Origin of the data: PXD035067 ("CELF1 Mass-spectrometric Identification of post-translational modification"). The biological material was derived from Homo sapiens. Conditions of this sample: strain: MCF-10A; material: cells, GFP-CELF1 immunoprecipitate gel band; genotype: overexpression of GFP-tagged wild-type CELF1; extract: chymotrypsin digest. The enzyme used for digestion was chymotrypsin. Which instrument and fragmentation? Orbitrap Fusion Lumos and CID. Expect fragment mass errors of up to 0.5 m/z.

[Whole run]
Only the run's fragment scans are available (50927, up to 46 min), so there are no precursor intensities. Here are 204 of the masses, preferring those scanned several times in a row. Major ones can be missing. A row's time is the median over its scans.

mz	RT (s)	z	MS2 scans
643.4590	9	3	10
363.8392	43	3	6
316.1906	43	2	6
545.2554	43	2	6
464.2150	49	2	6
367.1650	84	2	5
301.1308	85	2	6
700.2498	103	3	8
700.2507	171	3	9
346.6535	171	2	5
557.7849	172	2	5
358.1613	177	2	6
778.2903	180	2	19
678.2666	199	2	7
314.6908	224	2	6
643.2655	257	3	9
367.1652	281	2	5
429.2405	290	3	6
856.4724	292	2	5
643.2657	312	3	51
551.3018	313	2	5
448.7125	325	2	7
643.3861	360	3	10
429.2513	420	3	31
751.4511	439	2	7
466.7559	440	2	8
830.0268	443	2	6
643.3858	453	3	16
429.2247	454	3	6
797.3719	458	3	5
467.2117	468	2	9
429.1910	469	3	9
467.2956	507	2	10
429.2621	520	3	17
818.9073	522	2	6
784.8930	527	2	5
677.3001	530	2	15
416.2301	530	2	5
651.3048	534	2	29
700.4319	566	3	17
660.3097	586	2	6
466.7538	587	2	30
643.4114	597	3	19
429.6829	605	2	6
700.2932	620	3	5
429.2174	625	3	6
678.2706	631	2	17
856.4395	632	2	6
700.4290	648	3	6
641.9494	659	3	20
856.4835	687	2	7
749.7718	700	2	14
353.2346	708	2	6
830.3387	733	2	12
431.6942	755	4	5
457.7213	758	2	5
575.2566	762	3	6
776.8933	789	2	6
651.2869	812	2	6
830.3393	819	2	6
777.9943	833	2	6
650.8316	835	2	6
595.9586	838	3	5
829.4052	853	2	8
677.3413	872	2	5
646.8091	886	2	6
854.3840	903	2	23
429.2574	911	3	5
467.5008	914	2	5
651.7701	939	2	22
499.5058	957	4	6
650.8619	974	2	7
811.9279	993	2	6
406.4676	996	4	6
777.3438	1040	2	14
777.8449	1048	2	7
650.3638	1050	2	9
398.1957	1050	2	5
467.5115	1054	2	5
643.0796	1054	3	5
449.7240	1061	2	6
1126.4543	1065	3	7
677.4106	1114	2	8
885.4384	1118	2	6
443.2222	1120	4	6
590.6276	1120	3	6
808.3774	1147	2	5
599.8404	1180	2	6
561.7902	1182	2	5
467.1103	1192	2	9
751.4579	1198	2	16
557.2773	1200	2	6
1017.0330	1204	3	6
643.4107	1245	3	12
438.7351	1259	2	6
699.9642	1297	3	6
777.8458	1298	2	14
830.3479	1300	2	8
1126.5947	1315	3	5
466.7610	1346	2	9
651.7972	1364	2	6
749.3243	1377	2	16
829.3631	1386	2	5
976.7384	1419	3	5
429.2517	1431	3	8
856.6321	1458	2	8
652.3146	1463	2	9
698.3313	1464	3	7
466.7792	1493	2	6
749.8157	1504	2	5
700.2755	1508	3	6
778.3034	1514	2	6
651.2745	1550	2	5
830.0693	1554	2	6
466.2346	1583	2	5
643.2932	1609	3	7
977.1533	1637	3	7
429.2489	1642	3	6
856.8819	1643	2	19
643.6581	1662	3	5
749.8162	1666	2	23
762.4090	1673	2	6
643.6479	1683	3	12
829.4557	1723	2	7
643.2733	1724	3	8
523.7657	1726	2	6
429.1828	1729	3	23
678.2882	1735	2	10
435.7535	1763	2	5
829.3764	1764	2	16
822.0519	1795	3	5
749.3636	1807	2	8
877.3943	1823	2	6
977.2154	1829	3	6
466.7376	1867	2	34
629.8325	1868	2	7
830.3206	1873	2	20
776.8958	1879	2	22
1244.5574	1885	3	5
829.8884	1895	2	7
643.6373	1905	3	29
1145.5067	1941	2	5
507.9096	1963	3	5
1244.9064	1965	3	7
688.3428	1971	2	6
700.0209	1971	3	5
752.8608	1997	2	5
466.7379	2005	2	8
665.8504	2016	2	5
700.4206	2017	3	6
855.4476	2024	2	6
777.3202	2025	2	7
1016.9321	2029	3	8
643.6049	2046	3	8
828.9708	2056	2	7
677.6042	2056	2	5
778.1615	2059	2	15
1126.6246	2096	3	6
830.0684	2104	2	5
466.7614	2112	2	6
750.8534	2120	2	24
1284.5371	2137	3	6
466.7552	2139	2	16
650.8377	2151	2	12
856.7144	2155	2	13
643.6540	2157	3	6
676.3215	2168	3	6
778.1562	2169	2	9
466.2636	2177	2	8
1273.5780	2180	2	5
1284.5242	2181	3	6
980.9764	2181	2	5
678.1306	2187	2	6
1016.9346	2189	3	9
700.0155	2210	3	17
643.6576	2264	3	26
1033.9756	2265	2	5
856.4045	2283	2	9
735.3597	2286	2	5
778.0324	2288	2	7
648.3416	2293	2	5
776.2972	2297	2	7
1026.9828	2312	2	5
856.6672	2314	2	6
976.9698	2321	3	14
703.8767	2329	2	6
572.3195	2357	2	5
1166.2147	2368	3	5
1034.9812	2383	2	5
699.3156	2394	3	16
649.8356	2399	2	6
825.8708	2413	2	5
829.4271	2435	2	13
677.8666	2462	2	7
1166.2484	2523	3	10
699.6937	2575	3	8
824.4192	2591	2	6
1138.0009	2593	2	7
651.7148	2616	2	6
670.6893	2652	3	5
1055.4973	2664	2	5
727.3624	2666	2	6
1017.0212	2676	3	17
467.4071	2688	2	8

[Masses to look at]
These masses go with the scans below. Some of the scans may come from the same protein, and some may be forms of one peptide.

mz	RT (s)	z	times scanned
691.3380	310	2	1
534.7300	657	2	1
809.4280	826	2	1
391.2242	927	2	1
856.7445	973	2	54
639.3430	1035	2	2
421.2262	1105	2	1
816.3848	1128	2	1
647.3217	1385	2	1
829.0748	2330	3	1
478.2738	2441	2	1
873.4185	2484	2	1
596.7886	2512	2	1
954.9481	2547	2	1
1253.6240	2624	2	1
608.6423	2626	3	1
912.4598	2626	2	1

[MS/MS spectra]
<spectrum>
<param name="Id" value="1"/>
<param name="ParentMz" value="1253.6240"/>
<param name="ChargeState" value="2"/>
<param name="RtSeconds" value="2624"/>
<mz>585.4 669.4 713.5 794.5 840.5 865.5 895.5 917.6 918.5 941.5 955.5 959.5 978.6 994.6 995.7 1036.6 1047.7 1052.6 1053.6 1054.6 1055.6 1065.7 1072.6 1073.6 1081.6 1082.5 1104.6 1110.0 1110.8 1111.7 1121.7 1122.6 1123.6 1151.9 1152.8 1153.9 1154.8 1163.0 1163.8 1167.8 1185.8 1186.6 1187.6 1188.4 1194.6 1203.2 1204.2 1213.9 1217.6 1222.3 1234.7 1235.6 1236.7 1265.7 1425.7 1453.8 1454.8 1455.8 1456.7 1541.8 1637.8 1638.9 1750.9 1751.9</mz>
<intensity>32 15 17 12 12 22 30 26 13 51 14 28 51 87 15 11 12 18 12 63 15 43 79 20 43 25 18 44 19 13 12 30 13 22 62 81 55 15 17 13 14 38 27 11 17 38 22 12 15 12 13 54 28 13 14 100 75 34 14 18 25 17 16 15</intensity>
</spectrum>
Proposed peptide: TALAQDGVINEEALSVTELDRVY
Assignment confidence: 0.90
Protein: Programmed cell death 6-interacting protein (PDCD6IP, Q8WUM4)
What each peak is:
- 994.6: y(8)
- 1081.6: y(9)
- 1203.2: y(22)^2
- 895.5: y(7)
- 1637.8: y(14)
- 1082.5: y(9) M+1
- 1638.9: y(14) M+1
- 1194.6: y(10)
- 1750.9: y(15)
- 995.7: y(8) M+1
- 1751.9: y(15) M+1
- 955.5: a(10)
- 1425.7: b(14)
- 1265.7: y(11)
- 1167.8: y(21)^2
- 794.5: y(6)

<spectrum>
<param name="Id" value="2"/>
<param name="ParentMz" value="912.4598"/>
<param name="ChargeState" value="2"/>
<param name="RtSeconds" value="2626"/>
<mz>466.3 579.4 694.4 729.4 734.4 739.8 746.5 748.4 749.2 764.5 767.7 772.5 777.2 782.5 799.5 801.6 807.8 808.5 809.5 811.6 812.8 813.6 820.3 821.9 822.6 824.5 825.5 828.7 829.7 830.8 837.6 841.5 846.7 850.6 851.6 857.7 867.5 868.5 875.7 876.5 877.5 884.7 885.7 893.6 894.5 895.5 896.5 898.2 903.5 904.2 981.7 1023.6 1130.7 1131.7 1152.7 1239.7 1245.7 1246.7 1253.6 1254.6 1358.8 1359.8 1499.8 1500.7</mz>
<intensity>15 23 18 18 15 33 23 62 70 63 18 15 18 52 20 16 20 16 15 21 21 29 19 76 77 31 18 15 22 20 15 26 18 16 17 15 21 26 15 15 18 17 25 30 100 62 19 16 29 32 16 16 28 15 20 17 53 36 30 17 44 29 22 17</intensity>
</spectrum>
Proposed peptide: KPVFVTEITDDLHFY
Assignment confidence: 0.99
Protein: Staphylococcal nuclease domain-containing protein 1 (SND1, Q7KZF4)
What each peak is:
- 821.9: b(14)^2
- 748.4: b(13)^2
- 1245.7: b(11)
- 1358.8: b(12)
- 1246.7: b(11) M+1
- 1253.6: y(10)
- 903.5: p-H2O^2
- 1359.8: b(12) M+1
- 1130.7: b(10)
- 579.4: y(4)
- 1499.8: y(12)
- 1152.7: y(9)
- 694.4: y(5)
- 1254.6: y(10) M+1
- 1500.7: y(12) M+1
- 801.6: b(7)
- 1023.6: y(8)
- 1131.7: b(10) M+1
- 466.3: y(3)

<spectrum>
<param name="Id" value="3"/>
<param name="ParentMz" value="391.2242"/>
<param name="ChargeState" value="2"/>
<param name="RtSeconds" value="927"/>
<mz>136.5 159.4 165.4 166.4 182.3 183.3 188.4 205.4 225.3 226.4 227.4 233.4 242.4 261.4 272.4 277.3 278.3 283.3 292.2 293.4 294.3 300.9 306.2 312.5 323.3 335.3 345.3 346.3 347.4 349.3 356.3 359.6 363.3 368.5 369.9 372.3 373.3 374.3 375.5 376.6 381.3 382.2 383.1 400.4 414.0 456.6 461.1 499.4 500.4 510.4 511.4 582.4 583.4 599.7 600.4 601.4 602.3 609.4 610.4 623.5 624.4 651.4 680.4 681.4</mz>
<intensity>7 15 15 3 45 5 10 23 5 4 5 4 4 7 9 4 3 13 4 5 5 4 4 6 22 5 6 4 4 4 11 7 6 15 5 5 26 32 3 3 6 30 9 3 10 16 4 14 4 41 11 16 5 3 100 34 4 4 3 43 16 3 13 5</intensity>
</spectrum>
Proposed peptide: TGIKVTY
Assignment confidence: 0.99
Protein: Heat shock 70 kDa protein 4 (HSPA4, P34932) (or a close relative)
What each peak is:
- 600.4: b(6)
- 182.3: y(1)
- 623.5: y(5)
- 510.4: y(4)
- 601.4: b(6) M+1
- 582.4: b(6)-H2O
- 624.4: y(5) M+1
- 159.4: b(2)
- 499.4: b(5)
- 680.4: y(6)
- 283.3: y(2)
- 511.4: y(4) M+1
- 272.4: b(3)
- 681.4: y(6) M+1
- 500.4: b(5) M+1
- 400.4: b(4)

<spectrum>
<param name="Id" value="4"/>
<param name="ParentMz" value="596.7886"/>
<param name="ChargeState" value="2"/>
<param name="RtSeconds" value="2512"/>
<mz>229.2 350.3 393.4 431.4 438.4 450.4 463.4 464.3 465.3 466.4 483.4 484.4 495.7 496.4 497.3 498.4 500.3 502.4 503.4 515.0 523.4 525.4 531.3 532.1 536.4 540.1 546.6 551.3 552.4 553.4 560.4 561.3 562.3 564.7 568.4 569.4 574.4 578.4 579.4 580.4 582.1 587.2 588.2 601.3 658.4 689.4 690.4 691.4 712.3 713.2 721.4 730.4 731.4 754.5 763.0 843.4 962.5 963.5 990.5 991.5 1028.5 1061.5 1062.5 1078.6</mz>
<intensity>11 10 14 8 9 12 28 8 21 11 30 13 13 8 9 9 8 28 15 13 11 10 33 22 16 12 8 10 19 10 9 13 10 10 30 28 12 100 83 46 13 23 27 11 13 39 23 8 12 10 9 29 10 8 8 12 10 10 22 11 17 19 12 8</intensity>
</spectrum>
Proposed peptide: ETLQEELM[Oxidation]AL
Assignment confidence: 0.90
Protein: Keratin, type I cytoskeletal 9 (KRT9, P35527) (or a close relative), a common contaminant
What each peak is:
- 730.4: b(6)
- 463.4: y(4)
- 990.5: b(8)
- 1061.5: b(9)
- 1062.5: b(9) M+1
- 843.4: b(7)
- 712.3: b(6)-H2O
- 574.4: y(5)-H2O
- 991.5: b(8) M+1
- 601.3: b(5)
- 731.4: b(6) M+1
- 350.3: y(3)
- 962.5: y(8)
- 721.4: y(6)
- 464.3: y(4) M+1

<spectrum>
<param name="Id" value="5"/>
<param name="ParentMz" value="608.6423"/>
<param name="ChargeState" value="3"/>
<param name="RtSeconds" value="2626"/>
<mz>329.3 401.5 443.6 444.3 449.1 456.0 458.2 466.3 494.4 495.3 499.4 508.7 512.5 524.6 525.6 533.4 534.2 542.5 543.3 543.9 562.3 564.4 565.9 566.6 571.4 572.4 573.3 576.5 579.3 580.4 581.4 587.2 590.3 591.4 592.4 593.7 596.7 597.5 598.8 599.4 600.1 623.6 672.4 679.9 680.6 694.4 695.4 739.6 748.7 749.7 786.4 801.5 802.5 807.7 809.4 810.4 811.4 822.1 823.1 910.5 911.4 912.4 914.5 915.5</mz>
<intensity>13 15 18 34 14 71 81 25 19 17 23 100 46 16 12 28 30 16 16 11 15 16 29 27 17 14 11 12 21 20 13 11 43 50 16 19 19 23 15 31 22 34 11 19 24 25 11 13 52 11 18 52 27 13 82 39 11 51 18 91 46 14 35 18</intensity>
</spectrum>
The same neutral mass as scan 2, at another charge and at about the same time. Shared peaks include that scan's b(7), b(13)^2, b(14)^2, y(3), y(4) and y(5).
Proposed peptide: KPVFVTEITDDLHFY
Assignment confidence: 0.99
Protein: Staphylococcal nuclease domain-containing protein 1 (SND1, Q7KZF4)
What each peak is:
- 508.7: b(9)^2
- 910.5: y(7)
- 809.4: y(6)
- 458.2: b(8)^2
- 456.0: y(7)^2
- 748.7: b(13)^2
- 801.5: b(7)
- 822.1: b(14)^2
- 911.4: y(7) M+1
- 512.5: y(8)^2
- 810.4: y(6) M+1
- 914.5: b(8)
- 623.6: b(11)^2
- 565.9: b(10)^2
- 802.5: b(7) M+1
- 694.4: y(5)
- 466.3: y(3)
- 579.3: y(4)
- 679.9: b(12)^2
- 915.5: b(8) M+1
- 571.4: b(5)
- 401.5: b(7)^2
- 329.3: y(2)
- 695.4: y(5) M+1
- 672.4: b(6)

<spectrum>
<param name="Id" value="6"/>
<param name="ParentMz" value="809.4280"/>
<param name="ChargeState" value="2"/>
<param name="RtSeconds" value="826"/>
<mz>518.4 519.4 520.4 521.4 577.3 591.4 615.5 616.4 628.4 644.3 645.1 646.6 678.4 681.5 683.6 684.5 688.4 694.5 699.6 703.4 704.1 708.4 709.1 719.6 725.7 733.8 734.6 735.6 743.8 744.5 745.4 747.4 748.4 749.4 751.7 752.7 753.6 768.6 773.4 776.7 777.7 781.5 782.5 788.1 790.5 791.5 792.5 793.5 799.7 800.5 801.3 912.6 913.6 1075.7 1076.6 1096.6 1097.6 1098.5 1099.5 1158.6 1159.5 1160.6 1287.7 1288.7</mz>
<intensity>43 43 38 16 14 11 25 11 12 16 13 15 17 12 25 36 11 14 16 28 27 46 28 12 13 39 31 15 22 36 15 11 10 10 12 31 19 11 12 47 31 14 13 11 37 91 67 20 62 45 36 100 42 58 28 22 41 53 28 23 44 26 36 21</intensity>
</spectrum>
Proposed peptide: IVNSEYPAERKQAL
Assignment confidence: 0.99
Protein: Exportin-T (XPOT, O43592)
What each peak is:
- 912.6: y(8)
- 1075.7: y(9)
- 708.4: b(12)^2
- 800.5: p-H2O^2
- 1159.5: b(10)
- 913.6: y(8) M+1
- 744.5: y(6)
- 1287.7: b(11)
- 1076.6: y(9) M+1
- 703.4: y(12)^2
- 1160.6: b(10) M+1
- 615.5: y(5)
- 1288.7: b(11) M+1
- 678.4: a(6)
- 745.4: y(6) M+1
- 646.6: y(11)^2
- 688.4: b(6)-H2O
- 616.4: y(5) M+1

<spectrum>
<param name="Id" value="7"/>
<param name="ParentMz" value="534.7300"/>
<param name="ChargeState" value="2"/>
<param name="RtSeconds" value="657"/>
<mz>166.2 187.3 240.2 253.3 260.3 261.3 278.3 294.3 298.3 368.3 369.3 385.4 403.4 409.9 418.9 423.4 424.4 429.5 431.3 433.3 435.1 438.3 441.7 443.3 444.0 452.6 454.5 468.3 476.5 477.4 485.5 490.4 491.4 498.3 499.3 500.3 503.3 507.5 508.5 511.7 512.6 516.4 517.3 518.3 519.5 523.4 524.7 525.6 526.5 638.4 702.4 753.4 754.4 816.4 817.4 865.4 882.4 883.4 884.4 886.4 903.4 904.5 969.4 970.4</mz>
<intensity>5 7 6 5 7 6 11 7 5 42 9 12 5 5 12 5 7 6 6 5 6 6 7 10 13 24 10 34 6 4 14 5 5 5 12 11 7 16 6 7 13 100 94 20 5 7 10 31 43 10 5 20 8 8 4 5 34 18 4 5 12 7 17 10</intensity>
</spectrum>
Proposed peptide: VSEDDRNSF
Assignment confidence: 0.99
Protein: Heat shock 70 kDa protein 4 (HSPA4, P34932)
What each peak is:
- 368.3: y(6)-H2O^2
- 882.4: y(7)
- 525.6: p-H2O^2
- 753.4: y(6)
- 883.4: y(7) M+1
- 969.4: y(8)
- 485.5: y(8)^2
- 903.4: b(8)
- 970.4: y(8) M+1
- 638.4: y(5)
- 754.4: y(6) M+1
- 816.4: b(7)
- 441.7: y(7)^2
- 904.5: b(8) M+1
- 523.4: y(4)
- 187.3: b(2)
- 431.3: b(4)
- 298.3: b(3)-H2O
- 702.4: b(6)
- 865.4: y(7)-NH3
- 166.2: y(1)
- 886.4: b(8)-NH3
- 817.4: b(7) M+1

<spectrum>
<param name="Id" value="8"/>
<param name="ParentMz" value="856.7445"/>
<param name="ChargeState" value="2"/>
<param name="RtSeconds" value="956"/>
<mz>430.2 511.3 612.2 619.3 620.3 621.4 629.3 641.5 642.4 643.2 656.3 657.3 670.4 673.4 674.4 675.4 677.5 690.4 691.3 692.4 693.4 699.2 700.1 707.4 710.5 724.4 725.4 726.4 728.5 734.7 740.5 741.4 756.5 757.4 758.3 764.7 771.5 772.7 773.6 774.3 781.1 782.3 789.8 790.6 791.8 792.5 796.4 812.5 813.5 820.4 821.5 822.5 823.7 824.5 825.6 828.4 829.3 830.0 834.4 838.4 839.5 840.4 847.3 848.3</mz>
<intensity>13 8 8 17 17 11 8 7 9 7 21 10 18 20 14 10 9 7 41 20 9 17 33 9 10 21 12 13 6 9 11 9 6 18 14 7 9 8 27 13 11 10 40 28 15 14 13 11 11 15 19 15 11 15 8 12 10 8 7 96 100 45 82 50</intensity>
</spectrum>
Proposed peptide: not identified

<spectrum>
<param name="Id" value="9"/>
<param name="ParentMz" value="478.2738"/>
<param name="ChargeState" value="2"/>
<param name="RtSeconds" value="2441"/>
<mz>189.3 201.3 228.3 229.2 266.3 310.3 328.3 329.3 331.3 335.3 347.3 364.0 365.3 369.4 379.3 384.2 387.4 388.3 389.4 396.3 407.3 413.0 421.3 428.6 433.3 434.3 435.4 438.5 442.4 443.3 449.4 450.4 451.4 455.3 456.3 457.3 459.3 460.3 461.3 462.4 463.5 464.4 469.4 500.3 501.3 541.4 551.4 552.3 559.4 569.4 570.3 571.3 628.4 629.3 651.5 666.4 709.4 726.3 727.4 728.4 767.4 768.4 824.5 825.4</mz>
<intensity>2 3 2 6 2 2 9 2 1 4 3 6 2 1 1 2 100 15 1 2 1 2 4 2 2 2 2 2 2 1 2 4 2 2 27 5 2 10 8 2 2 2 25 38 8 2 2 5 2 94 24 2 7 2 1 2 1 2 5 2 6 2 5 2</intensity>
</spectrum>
Proposed peptide: DIVQLPTGL
Assignment confidence: 0.99
Protein: Heat shock 70 kDa protein 4 (HSPA4, P34932)
What each peak is:
- 387.4: y(4)
- 569.4: b(5)
- 500.3: y(5)
- 456.3: b(4)
- 469.4: p-H2O^2
- 570.3: b(5) M+1
- 388.3: y(4) M+1
- 328.3: b(3)
- 501.3: y(5) M+1
- 628.4: y(6)
- 767.4: b(7)
- 229.2: b(2)
- 457.3: b(4) M+1
- 552.3: b(5)-NH3
- 727.4: y(7)
- 824.5: b(8)
- 189.3: y(2)
- 825.4: b(8) M+1
- 541.4: a(5)
- 768.4: b(7) M+1
- 629.3: y(6) M+1
- 728.4: y(7) M+1

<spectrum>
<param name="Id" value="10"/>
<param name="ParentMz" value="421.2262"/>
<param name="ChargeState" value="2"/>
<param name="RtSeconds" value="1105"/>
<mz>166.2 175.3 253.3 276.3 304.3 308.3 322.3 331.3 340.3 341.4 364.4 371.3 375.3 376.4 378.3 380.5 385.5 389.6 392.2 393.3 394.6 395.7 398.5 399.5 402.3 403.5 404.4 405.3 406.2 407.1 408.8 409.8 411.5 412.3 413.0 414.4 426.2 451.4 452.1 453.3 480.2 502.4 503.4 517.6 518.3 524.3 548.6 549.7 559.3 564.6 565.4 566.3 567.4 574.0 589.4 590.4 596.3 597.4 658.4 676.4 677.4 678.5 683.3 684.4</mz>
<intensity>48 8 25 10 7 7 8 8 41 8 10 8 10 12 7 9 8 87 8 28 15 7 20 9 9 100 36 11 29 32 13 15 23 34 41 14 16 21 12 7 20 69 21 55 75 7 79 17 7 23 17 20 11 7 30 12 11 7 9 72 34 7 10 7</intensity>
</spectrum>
Proposed peptide: M[Oxidation]KIISSF
Assignment confidence: 0.98
Protein: Heat shock 70 kDa protein 4 (HSPA4, P34932)
What each peak is:
- 676.4: b(6)
- 502.4: b(4)
- 166.2: y(1)
- 340.3: y(3)
- 412.3: p-H2O^2
- 677.4: b(6) M+1
- 589.4: b(5)
- 253.3: y(2)
- 503.4: b(4) M+1
- 566.3: y(5)
- 590.4: b(5) M+1
- 276.3: b(2)
- 658.4: b(6)-H2O
- 371.3: b(3)-H2O

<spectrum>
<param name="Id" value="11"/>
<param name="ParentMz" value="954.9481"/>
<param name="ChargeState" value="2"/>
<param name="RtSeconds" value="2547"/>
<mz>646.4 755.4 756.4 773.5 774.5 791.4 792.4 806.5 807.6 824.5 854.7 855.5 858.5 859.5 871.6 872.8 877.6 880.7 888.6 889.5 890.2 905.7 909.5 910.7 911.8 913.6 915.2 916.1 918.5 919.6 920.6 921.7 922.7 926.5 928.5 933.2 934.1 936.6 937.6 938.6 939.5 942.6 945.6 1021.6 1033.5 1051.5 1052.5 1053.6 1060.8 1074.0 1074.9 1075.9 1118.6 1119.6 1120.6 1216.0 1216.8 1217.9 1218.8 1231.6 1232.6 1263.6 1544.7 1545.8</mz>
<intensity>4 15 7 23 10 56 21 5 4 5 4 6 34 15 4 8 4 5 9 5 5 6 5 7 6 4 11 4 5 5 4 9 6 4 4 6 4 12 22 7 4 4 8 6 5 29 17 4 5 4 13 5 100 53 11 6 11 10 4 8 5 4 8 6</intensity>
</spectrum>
Proposed peptide: YSSPQDLPYPDPAIAQF
Assignment confidence: 0.90
Protein: Heat shock 70 kDa protein 4 (HSPA4, P34932)
What each peak is:
- 1118.6: y(10)
- 791.4: b(7)
- 1119.6: y(10) M+1
- 858.5: y(8)
- 1051.5: b(9)
- 773.5: b(7)-H2O
- 792.4: b(7) M+1
- 1052.5: b(9) M+1
- 859.5: y(8) M+1
- 774.5: b(7)-H2O M+1
- 888.6: b(8)
- 1544.7: b(14)
- 1545.8: b(14) M+1
- 1021.6: y(9)
- 889.5: b(8) M+1
- 1033.5: b(9)-H2O
- 1263.6: b(11)
- 646.4: y(6)

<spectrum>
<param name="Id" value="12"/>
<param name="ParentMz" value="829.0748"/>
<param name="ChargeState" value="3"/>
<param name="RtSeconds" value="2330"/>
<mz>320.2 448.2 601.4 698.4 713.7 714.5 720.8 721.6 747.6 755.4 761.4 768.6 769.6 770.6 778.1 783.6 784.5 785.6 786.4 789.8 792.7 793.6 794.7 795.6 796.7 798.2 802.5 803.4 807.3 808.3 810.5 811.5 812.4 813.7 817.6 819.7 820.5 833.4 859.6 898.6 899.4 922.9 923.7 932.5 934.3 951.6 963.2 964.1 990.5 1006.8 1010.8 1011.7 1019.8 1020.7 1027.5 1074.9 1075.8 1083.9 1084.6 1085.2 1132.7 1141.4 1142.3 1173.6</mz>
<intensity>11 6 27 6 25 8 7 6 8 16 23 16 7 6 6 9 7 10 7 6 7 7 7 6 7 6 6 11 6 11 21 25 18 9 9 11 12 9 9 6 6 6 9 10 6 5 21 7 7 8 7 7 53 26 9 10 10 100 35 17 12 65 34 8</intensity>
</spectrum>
Proposed peptide: LDKVQALEEANNDLENKIQDW
Assignment confidence: 0.99
Protein: Keratin, type I cytoskeletal 9 (KRT9, P35527) (or a close relative), a common contaminant
What each peak is:
- 1083.9: b(19)^2
- 1141.4: b(20)^2
- 1019.8: b(18)^2
- 761.4: b(20)^3
- 963.2: b(17)^2
- 768.6: b(7)
- 320.2: y(2)
- 803.4: y(6)
- 932.5: y(7)
- 1074.9: b(19)-H2O^2
- 1027.5: y(8)-H2O
- 859.6: y(14)^2
- 720.8: b(13)^2
- 769.6: b(7) M+1
- 448.2: y(3)
- 951.6: y(16)^2

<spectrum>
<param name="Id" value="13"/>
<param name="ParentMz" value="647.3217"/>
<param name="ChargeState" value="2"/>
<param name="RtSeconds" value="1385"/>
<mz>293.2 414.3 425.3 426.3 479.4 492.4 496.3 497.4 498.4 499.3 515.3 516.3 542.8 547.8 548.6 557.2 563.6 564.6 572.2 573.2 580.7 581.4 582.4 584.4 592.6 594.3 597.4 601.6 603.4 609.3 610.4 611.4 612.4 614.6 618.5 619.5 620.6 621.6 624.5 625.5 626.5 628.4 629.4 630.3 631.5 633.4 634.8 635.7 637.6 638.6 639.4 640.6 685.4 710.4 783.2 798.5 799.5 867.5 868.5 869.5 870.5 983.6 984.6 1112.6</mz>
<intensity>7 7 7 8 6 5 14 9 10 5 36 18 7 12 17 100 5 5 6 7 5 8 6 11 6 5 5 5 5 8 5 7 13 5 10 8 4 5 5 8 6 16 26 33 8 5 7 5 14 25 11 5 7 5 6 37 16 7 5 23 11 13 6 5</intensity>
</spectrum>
Proposed peptide: RAGGIETIANEY
Assignment confidence: 0.99
Protein: Heat shock 70 kDa protein 4 (HSPA4, P34932)
What each peak is:
- 557.2: b(11)^2
- 798.5: b(8)
- 638.6: p-H2O^2
- 869.5: b(9)
- 799.5: b(8) M+1
- 496.3: y(4)
- 983.6: b(10)
- 584.4: b(6)
- 870.5: b(9) M+1
- 609.3: y(5)
- 425.3: y(3)
- 293.2: y(2)-H2O
- 685.4: b(7)
- 984.6: b(10) M+1
- 1112.6: b(11)
- 710.4: y(6)

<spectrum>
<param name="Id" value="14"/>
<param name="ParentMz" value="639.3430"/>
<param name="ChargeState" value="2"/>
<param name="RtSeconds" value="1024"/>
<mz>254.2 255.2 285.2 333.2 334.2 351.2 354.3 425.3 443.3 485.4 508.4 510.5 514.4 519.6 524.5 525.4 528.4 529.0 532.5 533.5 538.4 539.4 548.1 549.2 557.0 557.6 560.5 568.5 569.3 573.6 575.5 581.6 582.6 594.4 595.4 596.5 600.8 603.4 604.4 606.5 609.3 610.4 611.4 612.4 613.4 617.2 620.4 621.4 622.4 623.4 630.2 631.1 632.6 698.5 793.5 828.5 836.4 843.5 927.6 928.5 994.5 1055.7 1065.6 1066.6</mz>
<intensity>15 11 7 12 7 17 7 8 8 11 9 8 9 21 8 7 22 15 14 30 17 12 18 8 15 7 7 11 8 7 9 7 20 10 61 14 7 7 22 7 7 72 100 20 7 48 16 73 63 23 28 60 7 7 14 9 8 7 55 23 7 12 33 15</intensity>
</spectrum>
Proposed peptide: VISNAKNTVQGF
Assignment confidence: 0.99
Protein: Heat shock 70 kDa protein 4 (HSPA4, P34932)
What each peak is:
- 595.4: b(6)-H2O
- 927.6: b(9)
- 1065.6: y(10)
- 533.5: y(10)^2
- 630.2: p-H2O^2
- 928.5: b(9) M+1
- 351.2: y(3)
- 1066.6: y(10) M+1
- 557.0: b(11)^2
- 793.5: y(7)
- 596.5: b(6)-H2O M+1
- 1055.7: b(10)
- 333.2: y(3)-H2O
- 485.4: b(5)
- 828.5: b(8)

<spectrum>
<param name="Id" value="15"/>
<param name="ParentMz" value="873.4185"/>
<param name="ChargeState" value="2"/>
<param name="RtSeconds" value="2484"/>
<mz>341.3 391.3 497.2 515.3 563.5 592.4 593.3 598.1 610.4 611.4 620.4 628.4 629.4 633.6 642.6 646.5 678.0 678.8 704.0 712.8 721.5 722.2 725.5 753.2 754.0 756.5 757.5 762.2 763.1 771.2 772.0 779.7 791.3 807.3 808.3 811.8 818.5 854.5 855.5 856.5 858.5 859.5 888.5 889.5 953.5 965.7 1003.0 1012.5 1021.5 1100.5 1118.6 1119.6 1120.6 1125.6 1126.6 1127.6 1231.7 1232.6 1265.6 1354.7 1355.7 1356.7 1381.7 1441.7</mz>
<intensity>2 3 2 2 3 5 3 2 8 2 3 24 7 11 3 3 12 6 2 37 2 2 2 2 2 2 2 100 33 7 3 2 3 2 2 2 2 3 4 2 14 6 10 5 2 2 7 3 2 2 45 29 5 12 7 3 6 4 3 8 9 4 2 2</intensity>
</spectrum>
Against scan 11, this peptide measures about 163.06 Da lighter. The peaks in common include scan 11's y(6), y(8), y(9) and y(10). Shifted by that mass: scan 11's b(8) to 725.5 (b(7) here), b(9) to 888.5 (b(8) here), b(14) to 1381.7 (b(13) here).
Proposed peptide: SSPQDLPYPDPAIAQF
Assignment confidence: 0.90
Protein: Heat shock 70 kDa protein 4 (HSPA4, P34932)
What each peak is:
- 1118.6: y(10)
- 1119.6: y(10) M+1
- 628.4: b(6) or y(6)-H2O
- 858.5: y(8)
- 888.5: b(8)
- 610.4: b(6)-H2O
- 1231.7: y(11)
- 859.5: y(8) M+1
- 889.5: b(8) M+1
- 1232.6: y(11) M+1
- 646.5: y(6)
- 515.3: b(5)
- 1381.7: b(13)
- 497.2: b(5)-H2O
- 1021.5: y(9)
- 725.5: b(7)

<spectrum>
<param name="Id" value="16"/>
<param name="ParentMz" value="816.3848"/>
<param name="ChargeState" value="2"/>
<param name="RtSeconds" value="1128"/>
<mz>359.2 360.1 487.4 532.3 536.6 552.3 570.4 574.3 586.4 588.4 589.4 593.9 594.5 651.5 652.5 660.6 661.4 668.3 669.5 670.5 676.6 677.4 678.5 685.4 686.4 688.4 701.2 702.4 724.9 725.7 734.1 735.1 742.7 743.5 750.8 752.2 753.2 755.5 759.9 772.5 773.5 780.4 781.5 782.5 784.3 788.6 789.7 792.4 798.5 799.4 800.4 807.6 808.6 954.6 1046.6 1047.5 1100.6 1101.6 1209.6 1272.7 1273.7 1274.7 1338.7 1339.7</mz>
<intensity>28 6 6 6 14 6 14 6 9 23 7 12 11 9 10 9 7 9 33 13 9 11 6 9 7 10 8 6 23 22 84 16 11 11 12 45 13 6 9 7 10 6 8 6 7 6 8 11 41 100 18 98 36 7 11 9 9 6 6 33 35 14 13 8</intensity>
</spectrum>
Proposed peptide: EMRDKLSGEYEKF
Assignment confidence: 0.99
Protein: Heat shock 70 kDa protein 4 (HSPA4, P34932)
What each peak is:
- 807.6: p-H2O^2
- 734.1: b(12)^2
- 752.2: y(12)^2
- 1338.7: b(11)
- 1046.6: b(9)
- 773.5: b(6)
- 586.4: y(4)
- 1100.6: y(9)
- 1339.7: b(11) M+1
- 954.6: y(8)-H2O
- 772.5: y(6)
- 532.3: b(4)
- 1209.6: b(10)
- 1101.6: y(9) M+1

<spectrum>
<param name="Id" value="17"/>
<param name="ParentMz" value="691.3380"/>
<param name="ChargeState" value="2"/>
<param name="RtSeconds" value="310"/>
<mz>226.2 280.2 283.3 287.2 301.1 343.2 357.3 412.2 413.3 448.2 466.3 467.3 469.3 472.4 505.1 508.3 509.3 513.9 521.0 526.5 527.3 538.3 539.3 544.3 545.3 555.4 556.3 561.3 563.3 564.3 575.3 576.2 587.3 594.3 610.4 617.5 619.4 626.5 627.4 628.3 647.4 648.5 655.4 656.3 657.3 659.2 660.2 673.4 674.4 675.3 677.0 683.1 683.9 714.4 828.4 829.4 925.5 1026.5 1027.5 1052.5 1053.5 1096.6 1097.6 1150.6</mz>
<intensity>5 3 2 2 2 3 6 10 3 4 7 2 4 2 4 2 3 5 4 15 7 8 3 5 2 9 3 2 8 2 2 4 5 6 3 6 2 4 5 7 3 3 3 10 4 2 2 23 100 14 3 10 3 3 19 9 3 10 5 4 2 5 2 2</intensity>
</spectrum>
Proposed peptide: no reliable match

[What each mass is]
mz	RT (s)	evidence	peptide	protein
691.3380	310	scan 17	no label	-
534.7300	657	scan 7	VSEDDRNSF	HSPA4
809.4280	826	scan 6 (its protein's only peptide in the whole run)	IVNSEYPAERKQAL	XPOT (rests on one peptide)
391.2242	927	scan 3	TGIKVTY	HSPA4 (or a close relative)
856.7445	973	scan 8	no label	-
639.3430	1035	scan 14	VISNAKNTVQGF	HSPA4
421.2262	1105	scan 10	M[Oxidation]KIISSF	HSPA4
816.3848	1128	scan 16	EMRDKLSGEYEKF	HSPA4
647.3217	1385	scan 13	RAGGIETIANEY	HSPA4
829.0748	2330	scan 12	LDKVQALEEANNDLENKIQDW	KRT9 (or a close relative), a contaminant
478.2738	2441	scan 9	DIVQLPTGL	HSPA4
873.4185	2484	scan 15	SSPQDLPYPDPAIAQF	HSPA4
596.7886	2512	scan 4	ETLQEELM[Oxidation]AL	KRT9 (or a close relative), a contaminant
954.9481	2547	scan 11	YSSPQDLPYPDPAIAQF	HSPA4
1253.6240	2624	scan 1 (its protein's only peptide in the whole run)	TALAQDGVINEEALSVTELDRVY	PDCD6IP (rests on one peptide)
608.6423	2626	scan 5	KPVFVTEITDDLHFY	SND1
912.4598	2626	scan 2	KPVFVTEITDDLHFY	SND1

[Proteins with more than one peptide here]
- Scans 3, 7, 9, 10, 11, 13, 14, 15 and 16: 9 peptides of Heat shock 70 kDa protein 4 (HSPA4, P34932). These scans cover residues 19-30, 56-67, 90-105, 446-462, 627-648 and 710-716 of its 840 residues. 1 of the peptides could also come from a close relative.
- Scans 4 and 12: 2 peptides of Keratin, type I cytoskeletal 9 (KRT9, P35527), a common contaminant. These scans cover residues 168-188 and 279-288 of its 623 residues.